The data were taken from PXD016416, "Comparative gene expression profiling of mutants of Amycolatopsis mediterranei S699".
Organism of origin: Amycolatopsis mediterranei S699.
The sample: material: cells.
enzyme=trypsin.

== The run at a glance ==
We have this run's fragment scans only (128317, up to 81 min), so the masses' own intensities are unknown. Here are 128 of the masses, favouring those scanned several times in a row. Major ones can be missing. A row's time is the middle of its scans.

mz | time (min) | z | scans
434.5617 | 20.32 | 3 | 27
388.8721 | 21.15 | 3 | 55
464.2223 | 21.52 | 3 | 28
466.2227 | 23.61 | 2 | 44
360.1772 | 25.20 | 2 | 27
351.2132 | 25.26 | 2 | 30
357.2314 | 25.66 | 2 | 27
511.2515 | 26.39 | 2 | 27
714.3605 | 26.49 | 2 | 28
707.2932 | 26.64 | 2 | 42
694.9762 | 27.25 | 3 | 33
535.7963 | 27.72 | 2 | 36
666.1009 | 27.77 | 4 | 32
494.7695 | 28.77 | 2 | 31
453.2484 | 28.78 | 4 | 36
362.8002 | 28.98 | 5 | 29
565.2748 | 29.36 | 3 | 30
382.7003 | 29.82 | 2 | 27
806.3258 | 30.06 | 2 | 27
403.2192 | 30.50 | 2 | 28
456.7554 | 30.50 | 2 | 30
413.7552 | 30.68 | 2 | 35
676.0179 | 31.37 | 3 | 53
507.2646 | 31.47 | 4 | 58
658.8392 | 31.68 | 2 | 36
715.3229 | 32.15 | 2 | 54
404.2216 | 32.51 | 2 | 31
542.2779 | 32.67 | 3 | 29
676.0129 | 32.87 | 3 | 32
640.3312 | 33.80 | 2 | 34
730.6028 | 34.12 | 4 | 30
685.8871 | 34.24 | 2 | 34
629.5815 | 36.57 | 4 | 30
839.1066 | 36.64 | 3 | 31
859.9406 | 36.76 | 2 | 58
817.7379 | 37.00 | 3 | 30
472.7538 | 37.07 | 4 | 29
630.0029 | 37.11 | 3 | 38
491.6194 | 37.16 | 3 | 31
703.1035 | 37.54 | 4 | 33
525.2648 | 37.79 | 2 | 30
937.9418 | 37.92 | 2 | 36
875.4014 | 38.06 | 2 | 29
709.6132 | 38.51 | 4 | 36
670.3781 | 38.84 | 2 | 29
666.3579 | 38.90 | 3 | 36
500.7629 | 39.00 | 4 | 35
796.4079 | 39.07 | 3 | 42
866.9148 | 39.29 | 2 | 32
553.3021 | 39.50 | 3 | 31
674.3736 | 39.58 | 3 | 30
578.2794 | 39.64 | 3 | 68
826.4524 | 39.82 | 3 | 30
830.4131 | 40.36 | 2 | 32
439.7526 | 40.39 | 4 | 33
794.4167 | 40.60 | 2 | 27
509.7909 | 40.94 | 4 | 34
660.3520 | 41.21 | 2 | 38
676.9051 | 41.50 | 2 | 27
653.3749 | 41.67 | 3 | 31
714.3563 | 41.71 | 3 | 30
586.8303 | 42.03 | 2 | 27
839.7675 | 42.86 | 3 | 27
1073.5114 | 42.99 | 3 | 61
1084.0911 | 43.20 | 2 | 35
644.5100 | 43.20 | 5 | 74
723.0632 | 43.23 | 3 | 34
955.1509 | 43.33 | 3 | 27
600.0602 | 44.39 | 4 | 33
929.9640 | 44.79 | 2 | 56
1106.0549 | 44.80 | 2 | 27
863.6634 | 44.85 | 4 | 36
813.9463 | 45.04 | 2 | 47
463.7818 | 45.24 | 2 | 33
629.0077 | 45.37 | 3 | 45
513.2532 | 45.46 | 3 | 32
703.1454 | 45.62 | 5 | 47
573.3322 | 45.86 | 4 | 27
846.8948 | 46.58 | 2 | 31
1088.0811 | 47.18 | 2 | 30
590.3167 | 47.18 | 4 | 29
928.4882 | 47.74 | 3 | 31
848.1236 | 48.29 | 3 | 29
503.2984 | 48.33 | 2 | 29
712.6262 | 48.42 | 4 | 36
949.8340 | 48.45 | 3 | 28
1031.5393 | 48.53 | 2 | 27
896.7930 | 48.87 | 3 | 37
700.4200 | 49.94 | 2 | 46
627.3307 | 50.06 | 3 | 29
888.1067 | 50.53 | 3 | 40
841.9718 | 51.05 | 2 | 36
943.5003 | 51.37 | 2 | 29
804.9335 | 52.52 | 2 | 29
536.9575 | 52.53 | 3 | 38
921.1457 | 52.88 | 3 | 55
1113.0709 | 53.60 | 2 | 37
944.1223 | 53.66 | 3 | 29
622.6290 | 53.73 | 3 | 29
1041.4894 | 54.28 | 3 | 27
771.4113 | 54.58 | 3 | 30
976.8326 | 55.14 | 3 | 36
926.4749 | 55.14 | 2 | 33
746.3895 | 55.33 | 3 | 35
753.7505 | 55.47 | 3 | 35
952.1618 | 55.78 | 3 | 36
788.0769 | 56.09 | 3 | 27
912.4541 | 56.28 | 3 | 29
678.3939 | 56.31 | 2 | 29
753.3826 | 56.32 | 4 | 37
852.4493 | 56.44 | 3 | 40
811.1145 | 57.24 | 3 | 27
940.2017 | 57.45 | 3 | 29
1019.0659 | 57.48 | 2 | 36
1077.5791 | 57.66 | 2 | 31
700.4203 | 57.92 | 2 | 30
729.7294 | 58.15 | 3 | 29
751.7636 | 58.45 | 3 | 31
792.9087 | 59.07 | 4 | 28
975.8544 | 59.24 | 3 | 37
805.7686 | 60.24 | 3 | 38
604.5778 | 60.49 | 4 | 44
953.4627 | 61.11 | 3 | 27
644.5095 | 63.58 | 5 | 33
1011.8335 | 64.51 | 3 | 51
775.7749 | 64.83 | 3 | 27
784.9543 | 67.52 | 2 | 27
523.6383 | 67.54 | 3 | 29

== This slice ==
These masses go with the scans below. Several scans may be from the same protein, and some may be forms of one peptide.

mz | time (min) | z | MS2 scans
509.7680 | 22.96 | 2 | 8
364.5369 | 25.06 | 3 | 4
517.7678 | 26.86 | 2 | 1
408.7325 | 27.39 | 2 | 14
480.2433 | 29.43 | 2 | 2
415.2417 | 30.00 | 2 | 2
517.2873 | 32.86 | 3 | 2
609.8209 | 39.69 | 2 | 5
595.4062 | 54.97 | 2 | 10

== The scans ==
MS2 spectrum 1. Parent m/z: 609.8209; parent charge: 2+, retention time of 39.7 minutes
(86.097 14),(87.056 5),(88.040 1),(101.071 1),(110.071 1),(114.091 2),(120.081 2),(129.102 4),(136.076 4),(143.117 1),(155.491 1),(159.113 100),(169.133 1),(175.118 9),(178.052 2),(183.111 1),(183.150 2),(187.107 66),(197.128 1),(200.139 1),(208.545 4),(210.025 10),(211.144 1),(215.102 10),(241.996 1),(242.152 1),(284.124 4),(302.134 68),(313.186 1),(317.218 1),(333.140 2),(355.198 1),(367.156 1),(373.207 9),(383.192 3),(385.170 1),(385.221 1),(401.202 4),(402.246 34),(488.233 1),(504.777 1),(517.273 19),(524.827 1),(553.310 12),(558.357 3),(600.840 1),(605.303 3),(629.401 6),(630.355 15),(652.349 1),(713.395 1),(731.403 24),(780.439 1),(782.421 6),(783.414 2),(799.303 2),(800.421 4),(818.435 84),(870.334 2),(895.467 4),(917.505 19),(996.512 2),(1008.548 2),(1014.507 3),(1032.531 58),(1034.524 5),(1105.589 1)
Marked peaks: 159.113 a2, 818.435 y8, 302.134 b3, 187.107 b2, 1032.531 y10, 402.246 y4, 731.403 y7, 917.505 y9, 517.273 y5, 630.355 y6, 86.097 imm(L/I), 215.102 int. VD, 175.118 y1, 373.207 a4, 284.124 b3-18, 401.202 b4, 800.421 y8-18, 383.192 b4-18, 385.221 y4-17, 488.233 b5, 88.040 imm(D), 713.395 y7-18
Peptide matches:
* SVDVSTLDGGLR - 99%
Probably co-isolated: NPDHGDYATNLALQVAK, 3+, precursor 609.64. Ions: 317.218 y3, 558.357 y5, 629.401 y6, 799.303 b7, 870.334 b8

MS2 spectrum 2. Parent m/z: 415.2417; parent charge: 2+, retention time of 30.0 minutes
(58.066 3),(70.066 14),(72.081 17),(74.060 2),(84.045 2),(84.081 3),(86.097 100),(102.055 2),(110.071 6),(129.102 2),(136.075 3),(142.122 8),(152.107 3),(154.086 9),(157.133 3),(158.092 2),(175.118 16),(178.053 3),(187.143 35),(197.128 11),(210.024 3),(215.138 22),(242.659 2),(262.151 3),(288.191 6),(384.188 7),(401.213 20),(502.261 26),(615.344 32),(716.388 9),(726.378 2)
Marked peaks: 86.097 imm(L/I), 187.143 a2, 615.344 y5, 502.261 y4, 215.138 b2, 401.213 y3, 175.118 y1, 70.066 imm(P), 197.128 b2-18, 716.388 y6, 384.188 y3-17, 74.060 imm(T), 158.092 y1-17, 102.055 imm(E), 84.045 imm(E-18)
Peptide matches:
* LTITPER - 99%

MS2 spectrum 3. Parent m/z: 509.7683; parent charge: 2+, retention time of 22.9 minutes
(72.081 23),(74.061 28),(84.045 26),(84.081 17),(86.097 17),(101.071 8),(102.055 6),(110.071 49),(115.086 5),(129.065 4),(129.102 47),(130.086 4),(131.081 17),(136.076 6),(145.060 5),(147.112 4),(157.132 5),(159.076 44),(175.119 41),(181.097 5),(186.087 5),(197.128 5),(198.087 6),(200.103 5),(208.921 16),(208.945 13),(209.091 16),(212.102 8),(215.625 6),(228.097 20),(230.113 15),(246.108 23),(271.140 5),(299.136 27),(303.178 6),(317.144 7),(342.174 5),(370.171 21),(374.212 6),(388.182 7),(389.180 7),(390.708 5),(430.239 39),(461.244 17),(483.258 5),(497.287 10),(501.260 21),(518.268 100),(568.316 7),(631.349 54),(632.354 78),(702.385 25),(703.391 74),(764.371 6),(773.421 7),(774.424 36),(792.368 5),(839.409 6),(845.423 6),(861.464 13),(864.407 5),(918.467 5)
Marked peaks: 518.268 y5, 631.349 y6, 159.076 b2, 175.119 y1, 74.061 a1, 299.136 b4-18, 84.045 imm(Q-17), 702.385 y7, 246.108 b3, 501.260 b6, 370.171 b5-18, 228.097 b3-18, 131.081 a2, 86.097 imm(L/I), 461.244 y4, 230.113 int. SAA, 101.071 imm(Q), 212.102 int. SAA-18, 773.421 y8, 388.182 b5, 317.144 b4, 303.178 y2, 374.212 y3, 483.258 b6-18, 200.103 int. AQ, 145.060 int. GS
Peptide matches:
* TGSAALGSAQR - 99%

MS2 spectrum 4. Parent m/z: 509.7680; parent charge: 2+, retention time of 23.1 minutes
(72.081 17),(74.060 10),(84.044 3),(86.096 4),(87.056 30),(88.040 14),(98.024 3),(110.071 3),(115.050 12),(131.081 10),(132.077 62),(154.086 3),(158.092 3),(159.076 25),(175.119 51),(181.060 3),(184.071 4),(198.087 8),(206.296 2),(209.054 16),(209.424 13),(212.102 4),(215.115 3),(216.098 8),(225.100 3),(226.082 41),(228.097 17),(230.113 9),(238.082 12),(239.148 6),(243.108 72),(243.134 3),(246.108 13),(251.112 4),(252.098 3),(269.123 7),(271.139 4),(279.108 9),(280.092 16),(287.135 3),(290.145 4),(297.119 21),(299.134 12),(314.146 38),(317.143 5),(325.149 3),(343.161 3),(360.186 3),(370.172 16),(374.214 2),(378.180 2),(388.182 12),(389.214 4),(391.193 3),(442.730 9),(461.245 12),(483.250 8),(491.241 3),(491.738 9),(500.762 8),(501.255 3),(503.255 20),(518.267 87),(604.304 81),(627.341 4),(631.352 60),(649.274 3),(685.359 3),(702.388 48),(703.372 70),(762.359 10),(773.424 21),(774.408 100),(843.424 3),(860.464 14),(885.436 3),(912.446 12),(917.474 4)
The same precursor as scan 3 and at about the same time. Shared peaks include scan 3's b5, y1, y3, y4, y5, y6, y7 and y8.
Marked peaks: 518.267 y5, 631.352 y6, 175.119 y1, 702.388 y7, 159.076 b2, 773.424 y8, 228.097 b3-18, 370.172 b5-18, 860.464 y9, 246.108 b3, 299.134 b4-18, 461.245 y4, 388.182 b5, 131.081 a2, 74.060 a1, 230.113 int. SAA, 198.087 int. GSA-18, 500.762 p-18^2, 216.098 int. GSA, 269.123 int. SAQ-18, 317.143 b4, 212.102 int. SAA-18, 86.096 imm(L/I), 917.474 y10, 287.135 int. SAQ, 843.424 y9-17, 360.186 a5, 501.255 p-17^2, 84.044 imm(Q-17), 685.359 y7-17, 158.092 y1-17, 374.214 y3
Peptide matches:
* TGSAALGSAQR - 99%
Probably co-isolated: NQAVTNVDR, 2+, precursor 508.76. Ions: 243.108 b2, 290.145 y2, 314.146 b3, 389.214 y3, 503.255 y4, 604.304 y5, 703.372 y6, 774.408 y7

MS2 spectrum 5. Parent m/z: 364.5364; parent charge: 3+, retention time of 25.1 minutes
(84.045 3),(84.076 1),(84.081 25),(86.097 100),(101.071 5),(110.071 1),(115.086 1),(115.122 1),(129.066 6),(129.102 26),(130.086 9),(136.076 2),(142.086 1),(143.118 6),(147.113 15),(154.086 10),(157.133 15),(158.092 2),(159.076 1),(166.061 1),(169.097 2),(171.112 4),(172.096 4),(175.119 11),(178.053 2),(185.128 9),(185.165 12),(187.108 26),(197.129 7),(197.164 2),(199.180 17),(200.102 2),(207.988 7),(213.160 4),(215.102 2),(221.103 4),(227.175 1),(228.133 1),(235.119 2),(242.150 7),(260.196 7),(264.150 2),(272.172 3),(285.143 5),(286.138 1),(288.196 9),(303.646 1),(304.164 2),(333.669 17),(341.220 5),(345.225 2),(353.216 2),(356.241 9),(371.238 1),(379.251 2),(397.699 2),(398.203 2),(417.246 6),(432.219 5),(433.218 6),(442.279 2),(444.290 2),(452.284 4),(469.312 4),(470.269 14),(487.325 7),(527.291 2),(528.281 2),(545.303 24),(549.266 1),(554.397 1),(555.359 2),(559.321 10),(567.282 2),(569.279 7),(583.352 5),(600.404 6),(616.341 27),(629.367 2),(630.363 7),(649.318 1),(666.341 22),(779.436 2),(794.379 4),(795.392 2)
Marked peaks: 86.097 imm(L/I), 333.669 y5^2, 199.180 a2, 175.119 y1, 242.150 int. LAG, 569.279 y4, 433.218 y8^2, 285.143 y4^2, 432.219 y3, 101.071 imm(Q), 84.045 imm(E-18), 304.164 y2, 158.092 y1-17, 397.699 y7^2, 200.102 int. AGA, 110.071 imm(H), 227.175 b2
Peptide matches:
* LLAGAPHQER - 99%

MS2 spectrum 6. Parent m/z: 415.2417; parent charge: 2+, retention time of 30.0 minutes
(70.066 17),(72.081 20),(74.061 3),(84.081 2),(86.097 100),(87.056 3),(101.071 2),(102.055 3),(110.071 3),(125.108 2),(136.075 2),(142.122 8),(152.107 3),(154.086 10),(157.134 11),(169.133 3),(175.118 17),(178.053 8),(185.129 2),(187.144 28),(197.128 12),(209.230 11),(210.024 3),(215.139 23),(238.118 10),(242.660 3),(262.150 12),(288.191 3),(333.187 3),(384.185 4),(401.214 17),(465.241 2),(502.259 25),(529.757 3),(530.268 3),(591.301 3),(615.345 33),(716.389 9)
Same precursor as scan 2 and at about the same time. Recurring here: that scan's b2, y1, y3, y4, y5 and y6.
Marked peaks: 86.097 imm(L/I), 615.345 y5, 187.144 a2, 502.259 y4, 215.139 b2, 175.118 y1, 70.066 imm(P), 401.214 y3, 197.128 b2-18, 716.389 y6, 384.185 y3-17, 74.061 imm(T), 102.055 imm(E)
Peptide matches:
* LTITPER - 99%

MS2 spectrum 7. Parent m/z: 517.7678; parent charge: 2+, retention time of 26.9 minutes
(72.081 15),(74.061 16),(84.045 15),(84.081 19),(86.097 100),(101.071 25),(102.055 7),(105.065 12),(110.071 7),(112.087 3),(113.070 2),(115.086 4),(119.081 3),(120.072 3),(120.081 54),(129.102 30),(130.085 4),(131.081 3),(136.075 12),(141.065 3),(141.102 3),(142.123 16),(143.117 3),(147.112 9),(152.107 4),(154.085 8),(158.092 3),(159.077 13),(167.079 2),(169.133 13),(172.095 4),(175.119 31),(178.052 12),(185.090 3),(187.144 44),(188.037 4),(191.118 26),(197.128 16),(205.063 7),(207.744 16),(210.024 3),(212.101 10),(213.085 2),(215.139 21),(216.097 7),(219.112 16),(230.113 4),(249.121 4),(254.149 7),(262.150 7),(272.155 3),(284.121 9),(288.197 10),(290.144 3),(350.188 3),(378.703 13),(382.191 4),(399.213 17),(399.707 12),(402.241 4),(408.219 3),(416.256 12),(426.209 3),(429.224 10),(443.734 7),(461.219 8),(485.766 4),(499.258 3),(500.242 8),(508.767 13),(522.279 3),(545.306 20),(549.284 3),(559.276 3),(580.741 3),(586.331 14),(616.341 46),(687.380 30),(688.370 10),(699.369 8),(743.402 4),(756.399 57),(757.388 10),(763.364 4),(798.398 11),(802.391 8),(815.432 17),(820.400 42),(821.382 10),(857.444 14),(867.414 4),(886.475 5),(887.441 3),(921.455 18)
Marked peaks: 86.097 imm(L/I), 756.399 y7-64, 616.341 y5, 187.144 a2, 820.400 y7, 175.119 y1, 101.071 imm(Q), 215.139 b2, 545.306 y4, 921.455 y8, 74.061 imm(T), 197.128 b2-18, 84.045 imm(E-18), 857.444 y8-64, 508.767 p-18^2, 416.256 y3, 288.197 y2, 429.224 y8-64^2, 802.391 y7-18, 461.219 y8^2, 102.055 imm(E), 254.149 b3-18, 382.191 y6^2, 763.364 y6, 485.766 p-64^2, 158.092 y1-17, 112.087 imm(R-17), 272.155 b3
Peptide matches:
* LTGM(ox)AEQLR - 99%

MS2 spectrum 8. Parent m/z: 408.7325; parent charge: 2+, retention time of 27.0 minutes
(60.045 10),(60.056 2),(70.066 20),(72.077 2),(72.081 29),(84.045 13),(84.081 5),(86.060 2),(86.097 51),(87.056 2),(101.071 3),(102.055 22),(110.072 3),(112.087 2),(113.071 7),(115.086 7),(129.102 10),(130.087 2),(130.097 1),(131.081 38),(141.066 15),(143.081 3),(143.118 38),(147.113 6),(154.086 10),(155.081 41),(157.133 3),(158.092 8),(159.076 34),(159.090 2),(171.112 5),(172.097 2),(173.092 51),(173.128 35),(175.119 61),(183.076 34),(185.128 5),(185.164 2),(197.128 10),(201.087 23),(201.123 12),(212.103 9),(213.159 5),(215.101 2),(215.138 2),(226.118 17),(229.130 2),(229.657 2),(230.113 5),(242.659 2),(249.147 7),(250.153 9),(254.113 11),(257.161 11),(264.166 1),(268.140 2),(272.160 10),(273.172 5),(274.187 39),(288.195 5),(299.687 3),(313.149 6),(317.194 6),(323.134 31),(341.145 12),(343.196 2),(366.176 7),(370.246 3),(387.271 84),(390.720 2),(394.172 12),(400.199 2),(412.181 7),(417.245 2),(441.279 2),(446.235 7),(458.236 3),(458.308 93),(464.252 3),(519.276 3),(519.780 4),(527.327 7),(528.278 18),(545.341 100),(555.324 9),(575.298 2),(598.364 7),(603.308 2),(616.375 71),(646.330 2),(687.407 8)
Marked peaks: 545.341 y5, 458.308 y4, 387.271 y3, 616.375 y6, 175.119 y1, 173.092 a2, 86.097 imm(L/I), 274.187 y2, 131.081 int. AS-28, 183.076 b2-18, 159.076 int. AS, 72.081 imm(V), 201.087 b2, 102.055 a1, 141.066 int. AS-18, 84.045 imm(E-18), 341.145 b4-18, 257.161 y2-17, 254.113 b3-18, 272.160 int. SAL, 60.045 imm(S), 212.103 int. AAS-18, 158.092 y1-17, 687.407 y7, 412.181 b5-18, 115.086 int. AA-28, 527.327 y5-18, 598.364 y6-18, 273.172 y5^2, 185.128 int. AL, 230.113 int. AAS, 213.159 int. LV, 299.687 y6-18^2, 370.246 y3-17, 143.081 int. AA, 157.133 int. AL-28, 112.087 imm(R-17), 441.279 y4-17, 343.196 int. ASAL, 229.657 y4^2, 185.164 int. LV-28, 264.166 y5-18^2
Peptide matches:
* EAASALVR - 99%

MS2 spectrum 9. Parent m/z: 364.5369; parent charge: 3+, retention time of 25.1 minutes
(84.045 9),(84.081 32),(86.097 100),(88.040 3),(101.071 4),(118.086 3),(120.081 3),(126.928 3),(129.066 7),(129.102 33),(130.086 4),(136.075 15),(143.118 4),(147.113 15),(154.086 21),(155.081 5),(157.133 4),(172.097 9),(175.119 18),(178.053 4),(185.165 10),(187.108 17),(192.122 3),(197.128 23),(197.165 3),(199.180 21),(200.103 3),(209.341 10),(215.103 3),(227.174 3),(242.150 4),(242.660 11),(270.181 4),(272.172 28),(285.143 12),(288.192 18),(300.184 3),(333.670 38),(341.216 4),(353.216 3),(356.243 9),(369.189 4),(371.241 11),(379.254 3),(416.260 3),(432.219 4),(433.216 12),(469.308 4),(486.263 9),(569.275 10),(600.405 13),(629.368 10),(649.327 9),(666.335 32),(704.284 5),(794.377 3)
The same precursor as scan 5 and at about the same time. The peaks in common include that scan's b2, y1, y3, y4, y4^2, y5^2 and y8^2.
Marked peaks: 86.097 imm(L/I), 333.670 y5^2, 666.335 y5, 199.180 a2, 175.119 y1, 285.143 y4^2, 433.216 y8^2, 569.275 y4, 84.045 imm(E-18), 432.219 y3, 242.150 int. LAG, 101.071 imm(Q), 369.189 y6^2, 227.174 b2, 794.377 y7, 200.103 int. AGA
Peptide matches:
* LLAGAPHQER - 99%

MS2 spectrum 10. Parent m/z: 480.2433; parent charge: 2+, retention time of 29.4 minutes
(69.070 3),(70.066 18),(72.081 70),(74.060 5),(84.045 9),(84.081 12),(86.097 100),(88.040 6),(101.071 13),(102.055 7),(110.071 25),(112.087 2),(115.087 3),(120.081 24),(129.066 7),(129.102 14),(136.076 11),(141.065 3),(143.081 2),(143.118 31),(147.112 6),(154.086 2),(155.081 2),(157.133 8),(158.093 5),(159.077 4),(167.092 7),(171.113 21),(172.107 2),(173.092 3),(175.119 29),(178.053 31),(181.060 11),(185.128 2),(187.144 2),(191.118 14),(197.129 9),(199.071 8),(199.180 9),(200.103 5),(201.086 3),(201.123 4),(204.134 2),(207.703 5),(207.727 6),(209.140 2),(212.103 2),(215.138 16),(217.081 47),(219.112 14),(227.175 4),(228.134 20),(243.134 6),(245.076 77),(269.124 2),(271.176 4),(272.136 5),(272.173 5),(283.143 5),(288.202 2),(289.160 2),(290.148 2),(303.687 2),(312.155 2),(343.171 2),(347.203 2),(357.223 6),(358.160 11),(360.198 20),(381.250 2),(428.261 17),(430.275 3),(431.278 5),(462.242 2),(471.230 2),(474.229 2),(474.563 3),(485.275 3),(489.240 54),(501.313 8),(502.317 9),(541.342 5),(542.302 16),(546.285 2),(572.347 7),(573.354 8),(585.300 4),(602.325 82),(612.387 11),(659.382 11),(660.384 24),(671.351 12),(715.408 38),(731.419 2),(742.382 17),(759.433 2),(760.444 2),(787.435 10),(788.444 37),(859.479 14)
Marked peaks: 86.097 imm(L/I), 602.325 y5, 245.076 b2, 489.240 y4, 217.081 a2, 715.408 y6, 175.119 y1, 360.198 y3, 358.160 b3, 84.045 imm(E-18), 102.055 imm(E), 88.040 a1, 158.093 y1-17, 272.136 y2-17, 585.300 y5-17, 471.230 y4-18, 343.171 y3-17, 112.087 imm(R-17), 289.160 y2
Peptide matches:
* DEILEANR - 99%
Probably co-isolated: VAGASAAAALR, 2+, precursor 479.28. Ions: 171.113 b2, 228.134 b3, 288.202 y2, 430.275 y4, 501.313 y5, 572.347 y6, 659.382 y7

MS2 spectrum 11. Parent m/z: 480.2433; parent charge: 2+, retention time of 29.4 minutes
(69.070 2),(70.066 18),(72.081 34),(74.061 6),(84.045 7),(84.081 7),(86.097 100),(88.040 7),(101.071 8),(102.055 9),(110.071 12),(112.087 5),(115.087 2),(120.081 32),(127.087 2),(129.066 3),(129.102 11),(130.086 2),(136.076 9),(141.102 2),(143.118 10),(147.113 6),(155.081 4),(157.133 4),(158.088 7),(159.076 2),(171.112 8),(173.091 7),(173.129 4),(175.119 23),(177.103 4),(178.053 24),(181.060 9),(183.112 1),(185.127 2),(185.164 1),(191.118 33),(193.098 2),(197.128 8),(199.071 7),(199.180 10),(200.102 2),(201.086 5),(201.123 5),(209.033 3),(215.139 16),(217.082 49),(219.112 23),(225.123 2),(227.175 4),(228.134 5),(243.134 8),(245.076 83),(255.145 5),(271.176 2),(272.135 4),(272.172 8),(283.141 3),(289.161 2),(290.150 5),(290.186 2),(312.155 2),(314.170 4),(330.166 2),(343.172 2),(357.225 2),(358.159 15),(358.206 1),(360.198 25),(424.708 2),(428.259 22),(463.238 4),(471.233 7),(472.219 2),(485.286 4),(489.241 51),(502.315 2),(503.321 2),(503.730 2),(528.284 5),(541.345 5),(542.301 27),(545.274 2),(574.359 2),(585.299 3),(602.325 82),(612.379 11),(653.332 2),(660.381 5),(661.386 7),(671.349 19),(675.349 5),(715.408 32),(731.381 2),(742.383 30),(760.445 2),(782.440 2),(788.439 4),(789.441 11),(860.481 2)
Same precursor as scan 10 and at about the same time. Recurring here: that scan's b2, b3, y1, y2, y3, y4, y5 and y6.
Marked peaks: 86.097 imm(L/I), 245.076 b2, 602.325 y5, 489.241 y4, 217.082 a2, 715.408 y6, 360.198 y3, 175.119 y1, 215.139 int. EI-28, 358.159 b3, 199.180 int. IL-28, 102.055 imm(E), 243.134 int. EI, 173.091 int. EA-28, 88.040 a1, 84.045 imm(E-18), 471.233 p-18^2, 201.086 int. EA, 112.087 imm(R-17), 272.135 y2-17, 314.170 int. LEA, 227.175 int. IL, 585.299 y5-17, 289.161 y2, 225.123 int. EI-18, 330.166 a3, 343.172 y3-17, 358.206 y6^2
Peptide matches:
* DEILEANR - 99%

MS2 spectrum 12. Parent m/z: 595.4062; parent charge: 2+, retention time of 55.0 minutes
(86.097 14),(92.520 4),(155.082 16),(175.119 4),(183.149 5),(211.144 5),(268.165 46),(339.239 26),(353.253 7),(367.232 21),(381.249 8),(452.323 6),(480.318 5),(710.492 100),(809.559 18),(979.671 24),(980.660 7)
Marked peaks: 710.492 y6, 268.165 b3, 979.671 y9, 367.232 int. PGLV, 809.559 y7, 155.082 int. PG, 86.097 imm(L/I), 381.249 b4, 353.253 a4, 452.323 a5, 211.144 b2, 183.149 a2, 480.318 b5, 175.119 y1
Peptide matches:
* LPGLVPLVILR - 99%

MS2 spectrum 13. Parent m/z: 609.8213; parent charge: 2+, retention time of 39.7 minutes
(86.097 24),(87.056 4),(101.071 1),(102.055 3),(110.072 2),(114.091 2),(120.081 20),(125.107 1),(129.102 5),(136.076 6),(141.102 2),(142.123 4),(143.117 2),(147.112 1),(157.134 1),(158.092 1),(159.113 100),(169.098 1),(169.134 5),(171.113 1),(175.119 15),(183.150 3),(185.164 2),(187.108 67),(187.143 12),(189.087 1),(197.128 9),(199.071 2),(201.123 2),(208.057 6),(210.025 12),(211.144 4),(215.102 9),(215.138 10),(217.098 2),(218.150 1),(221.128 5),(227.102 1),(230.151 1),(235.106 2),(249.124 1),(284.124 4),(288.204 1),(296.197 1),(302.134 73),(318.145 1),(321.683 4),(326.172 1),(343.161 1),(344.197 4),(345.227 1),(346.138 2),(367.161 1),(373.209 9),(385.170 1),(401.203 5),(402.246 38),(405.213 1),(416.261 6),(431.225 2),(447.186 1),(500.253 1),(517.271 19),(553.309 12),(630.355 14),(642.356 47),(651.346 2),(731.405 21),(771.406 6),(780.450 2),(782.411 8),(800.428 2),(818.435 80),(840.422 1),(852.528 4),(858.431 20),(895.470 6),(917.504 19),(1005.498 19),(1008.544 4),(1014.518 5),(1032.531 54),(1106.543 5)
Same precursor as scan 1 and at about the same time. The peaks in common include scan 1's y1, y4, y5, y6, y7, y8, y9 and y10.
Marked peaks: 159.113 a2, 818.435 y8, 302.134 b3, 187.108 b2, 1032.531 y10, 402.246 y4, 86.097 imm(L/I), 731.405 y7, 917.504 y9, 517.271 y5, 175.119 y1, 630.355 y6, 215.102 int. VD, 373.209 a4, 401.203 b4, 1014.518 y10-18, 284.124 b3-18, 143.117 int. GL-28, 800.428 y8-18, 158.092 y1-17, 171.113 int. GL, 288.204 y2, 343.161 int. LDGG, 169.098 b2-18, 189.087 int. ST, 345.227 y3
Peptide matches:
* SVDVSTLDGGLR - 99%
Probably co-isolated: LTFSEPEGALR, 2+, precursor 610.32. Ions: 215.138 b2, 416.261 y4, 642.356 y6, 858.431 y8, 1005.498 y9, 1106.543 y10

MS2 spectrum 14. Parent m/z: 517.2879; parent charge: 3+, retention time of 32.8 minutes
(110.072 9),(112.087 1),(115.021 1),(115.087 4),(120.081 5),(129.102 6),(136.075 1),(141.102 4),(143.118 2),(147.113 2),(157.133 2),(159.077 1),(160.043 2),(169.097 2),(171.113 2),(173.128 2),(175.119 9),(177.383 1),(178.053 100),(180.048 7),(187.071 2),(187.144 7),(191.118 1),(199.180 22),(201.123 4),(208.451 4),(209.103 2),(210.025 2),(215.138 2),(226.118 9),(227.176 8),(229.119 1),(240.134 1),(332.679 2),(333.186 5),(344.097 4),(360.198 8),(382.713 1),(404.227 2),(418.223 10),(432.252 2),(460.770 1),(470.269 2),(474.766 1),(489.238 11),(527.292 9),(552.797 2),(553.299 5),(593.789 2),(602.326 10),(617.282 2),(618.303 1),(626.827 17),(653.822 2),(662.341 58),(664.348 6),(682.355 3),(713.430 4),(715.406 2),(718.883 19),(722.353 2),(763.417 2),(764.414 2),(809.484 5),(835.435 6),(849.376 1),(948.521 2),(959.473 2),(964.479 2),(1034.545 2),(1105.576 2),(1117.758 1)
Compared with scan 10, this peptide measures about 590.37 Da heavier. Shared peaks include that scan's y1, y3, y4, y5 and y6. Shifted by that mass: that scan's b2 to 835.435 (b7 here), b3 to 948.521 (b8 here).
Marked peaks: 662.341 y11^2, 199.180 a2, 718.883 y12^2, 626.827 y10^2, 489.238 y4, 602.326 y5, 418.223 b7^2, 110.072 imm(H), 175.119 y1, 227.176 b2, 360.198 y3, 835.435 b7, 715.406 y6, 959.473 y8, 653.822 y11-17^2, 209.103 int. AH, 948.521 b8, 618.303 y10-17^2, 474.766 b8^2, 112.087 imm(R-17)
Peptide matches:
* LLAHRDEILEANR - 99%
Probably co-isolated: APQFAGGGVVHGPTPR, 3+, precursor 516.61. Ions: 169.097 b2, 470.269 y4, 527.292 y5, 664.348 y6, 763.417 y7

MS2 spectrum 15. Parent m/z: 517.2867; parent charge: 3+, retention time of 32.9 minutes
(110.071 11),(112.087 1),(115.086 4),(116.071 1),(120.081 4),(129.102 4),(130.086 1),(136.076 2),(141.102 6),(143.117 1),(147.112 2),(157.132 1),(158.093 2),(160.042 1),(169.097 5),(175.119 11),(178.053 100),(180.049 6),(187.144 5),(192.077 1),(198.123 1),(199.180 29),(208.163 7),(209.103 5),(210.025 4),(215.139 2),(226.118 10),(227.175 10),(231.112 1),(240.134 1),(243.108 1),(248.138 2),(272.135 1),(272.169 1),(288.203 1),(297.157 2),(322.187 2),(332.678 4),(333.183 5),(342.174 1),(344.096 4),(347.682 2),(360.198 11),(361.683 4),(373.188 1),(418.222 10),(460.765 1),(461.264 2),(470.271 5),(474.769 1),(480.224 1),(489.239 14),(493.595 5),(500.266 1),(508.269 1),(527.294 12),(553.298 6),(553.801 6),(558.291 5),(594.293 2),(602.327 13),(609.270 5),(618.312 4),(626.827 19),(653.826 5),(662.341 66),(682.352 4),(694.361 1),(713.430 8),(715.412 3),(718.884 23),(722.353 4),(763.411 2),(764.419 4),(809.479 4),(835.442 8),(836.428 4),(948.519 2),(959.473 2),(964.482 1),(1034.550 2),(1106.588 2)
Same precursor as scan 14 and at about the same time. The peaks in common include scan 14's y3, y4, y5, y6, y8, y10^2, y11^2 and y12^2.
Marked peaks: 662.341 y11^2, 199.180 a2, 718.884 y12^2, 626.827 y10^2, 489.239 y4, 602.327 y5, 360.198 y3, 110.071 imm(H), 175.119 y1, 418.222 b7^2, 227.175 b2, 835.442 b7, 653.826 y11-17^2, 558.291 y9^2, 209.103 int. AH, 618.312 y10-17^2, 715.412 y6, 158.093 y1-17, 322.187 int. LAH, 959.473 y8, 948.519 b8, 474.769 b8^2, 112.087 imm(R-17), 272.135 y2-17
Peptide matches:
* LLAHRDEILEANR - 99%

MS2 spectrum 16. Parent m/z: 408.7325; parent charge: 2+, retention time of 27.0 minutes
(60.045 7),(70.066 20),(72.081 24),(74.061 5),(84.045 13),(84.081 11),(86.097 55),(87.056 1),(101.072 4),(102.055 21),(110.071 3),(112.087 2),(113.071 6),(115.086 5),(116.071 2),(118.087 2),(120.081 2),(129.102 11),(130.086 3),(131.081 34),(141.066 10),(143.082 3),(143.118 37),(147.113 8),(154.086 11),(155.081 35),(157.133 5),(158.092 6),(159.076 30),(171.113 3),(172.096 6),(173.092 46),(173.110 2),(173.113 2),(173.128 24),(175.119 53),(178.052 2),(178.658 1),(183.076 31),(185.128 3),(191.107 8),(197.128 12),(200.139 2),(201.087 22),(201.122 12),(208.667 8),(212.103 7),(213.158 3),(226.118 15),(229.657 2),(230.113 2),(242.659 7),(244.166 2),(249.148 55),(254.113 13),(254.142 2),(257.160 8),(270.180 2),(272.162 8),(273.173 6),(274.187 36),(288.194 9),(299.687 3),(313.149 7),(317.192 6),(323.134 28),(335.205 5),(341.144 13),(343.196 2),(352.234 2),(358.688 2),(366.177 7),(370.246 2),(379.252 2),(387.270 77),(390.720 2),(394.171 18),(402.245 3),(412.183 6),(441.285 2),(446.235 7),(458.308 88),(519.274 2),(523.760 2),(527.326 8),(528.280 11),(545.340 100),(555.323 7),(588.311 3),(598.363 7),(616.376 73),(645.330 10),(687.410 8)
Same precursor as scan 8 and at about the same time. Recurring here: that scan's y2, y3, y4, y4^2, y5, y5^2, y6 and y7.
Marked peaks: 545.340 y5, 458.308 y4, 387.270 y3, 616.376 y6, 86.097 imm(L/I), 175.119 y1, 173.092 a2, 274.187 y2, 131.081 int. AS-28, 183.076 b2-18, 159.076 int. AS, 72.081 imm(V), 201.087 b2, 102.055 a1, 341.144 b4-18, 84.045 imm(E-18), 254.113 b3-18, 141.066 int. AS-18, 272.162 int. SAL, 527.326 y5-18, 257.160 y2-17, 687.410 y7, 60.045 imm(S), 212.103 int. AAS-18, 598.363 y6-18, 158.092 y1-17, 273.173 y5^2, 412.183 b5-18, 115.086 int. AA-28, 335.205 y7-18^2, 157.133 int. AL-28, 299.687 y6-18^2, 185.128 int. AL, 213.158 int. LV, 143.082 int. AA, 112.087 imm(R-17), 230.113 int. AAS, 370.246 y3-17, 343.196 int. ASAL, 441.285 y4-17, 229.657 y4^2
Peptide matches:
* EAASALVR - 99%

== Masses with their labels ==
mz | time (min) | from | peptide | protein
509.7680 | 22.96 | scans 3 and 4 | TGSAALGSAQR | Gamma-glutamyl phosphate reductase (A0A9R0P3J1)
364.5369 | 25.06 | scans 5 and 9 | LLAGAPHQER | Gamma-glutamyl phosphate reductase (A0A9R0P3J1)
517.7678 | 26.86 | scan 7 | LTGM(ox)AEQLR | Gamma-glutamyl phosphate reductase (A0A9R0P3J1)
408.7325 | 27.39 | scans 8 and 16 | EAASALVR | Gamma-glutamyl phosphate reductase (A0A9R0P3J1)
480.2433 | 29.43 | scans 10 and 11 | DEILEANR | Gamma-glutamyl phosphate reductase (A0A9R0P3J1)
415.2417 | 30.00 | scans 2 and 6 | LTITPER | Gamma-glutamyl phosphate reductase (A0A9R0P3J1)
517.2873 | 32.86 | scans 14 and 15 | LLAHRDEILEANR | Gamma-glutamyl phosphate reductase (A0A9R0P3J1)
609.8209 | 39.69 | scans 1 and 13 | SVDVSTLDGGLR | Gamma-glutamyl phosphate reductase (A0A9R0P3J1)
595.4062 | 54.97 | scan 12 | LPGLVPLVILR | Gamma-glutamyl phosphate reductase (A0A9R0P3J1)

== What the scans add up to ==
- Scans 1, 2, 3, 4, 5, 6, 7, 8, 9, 10, 11, 12, 13, 14, 15 and 16: 9 peptides of Gamma-glutamyl phosphate reductase (RAM_36295, A0A9R0P3J1). These scans cover residues 41-53, 72-109, 149-159 and 188-206 of its 410 residues.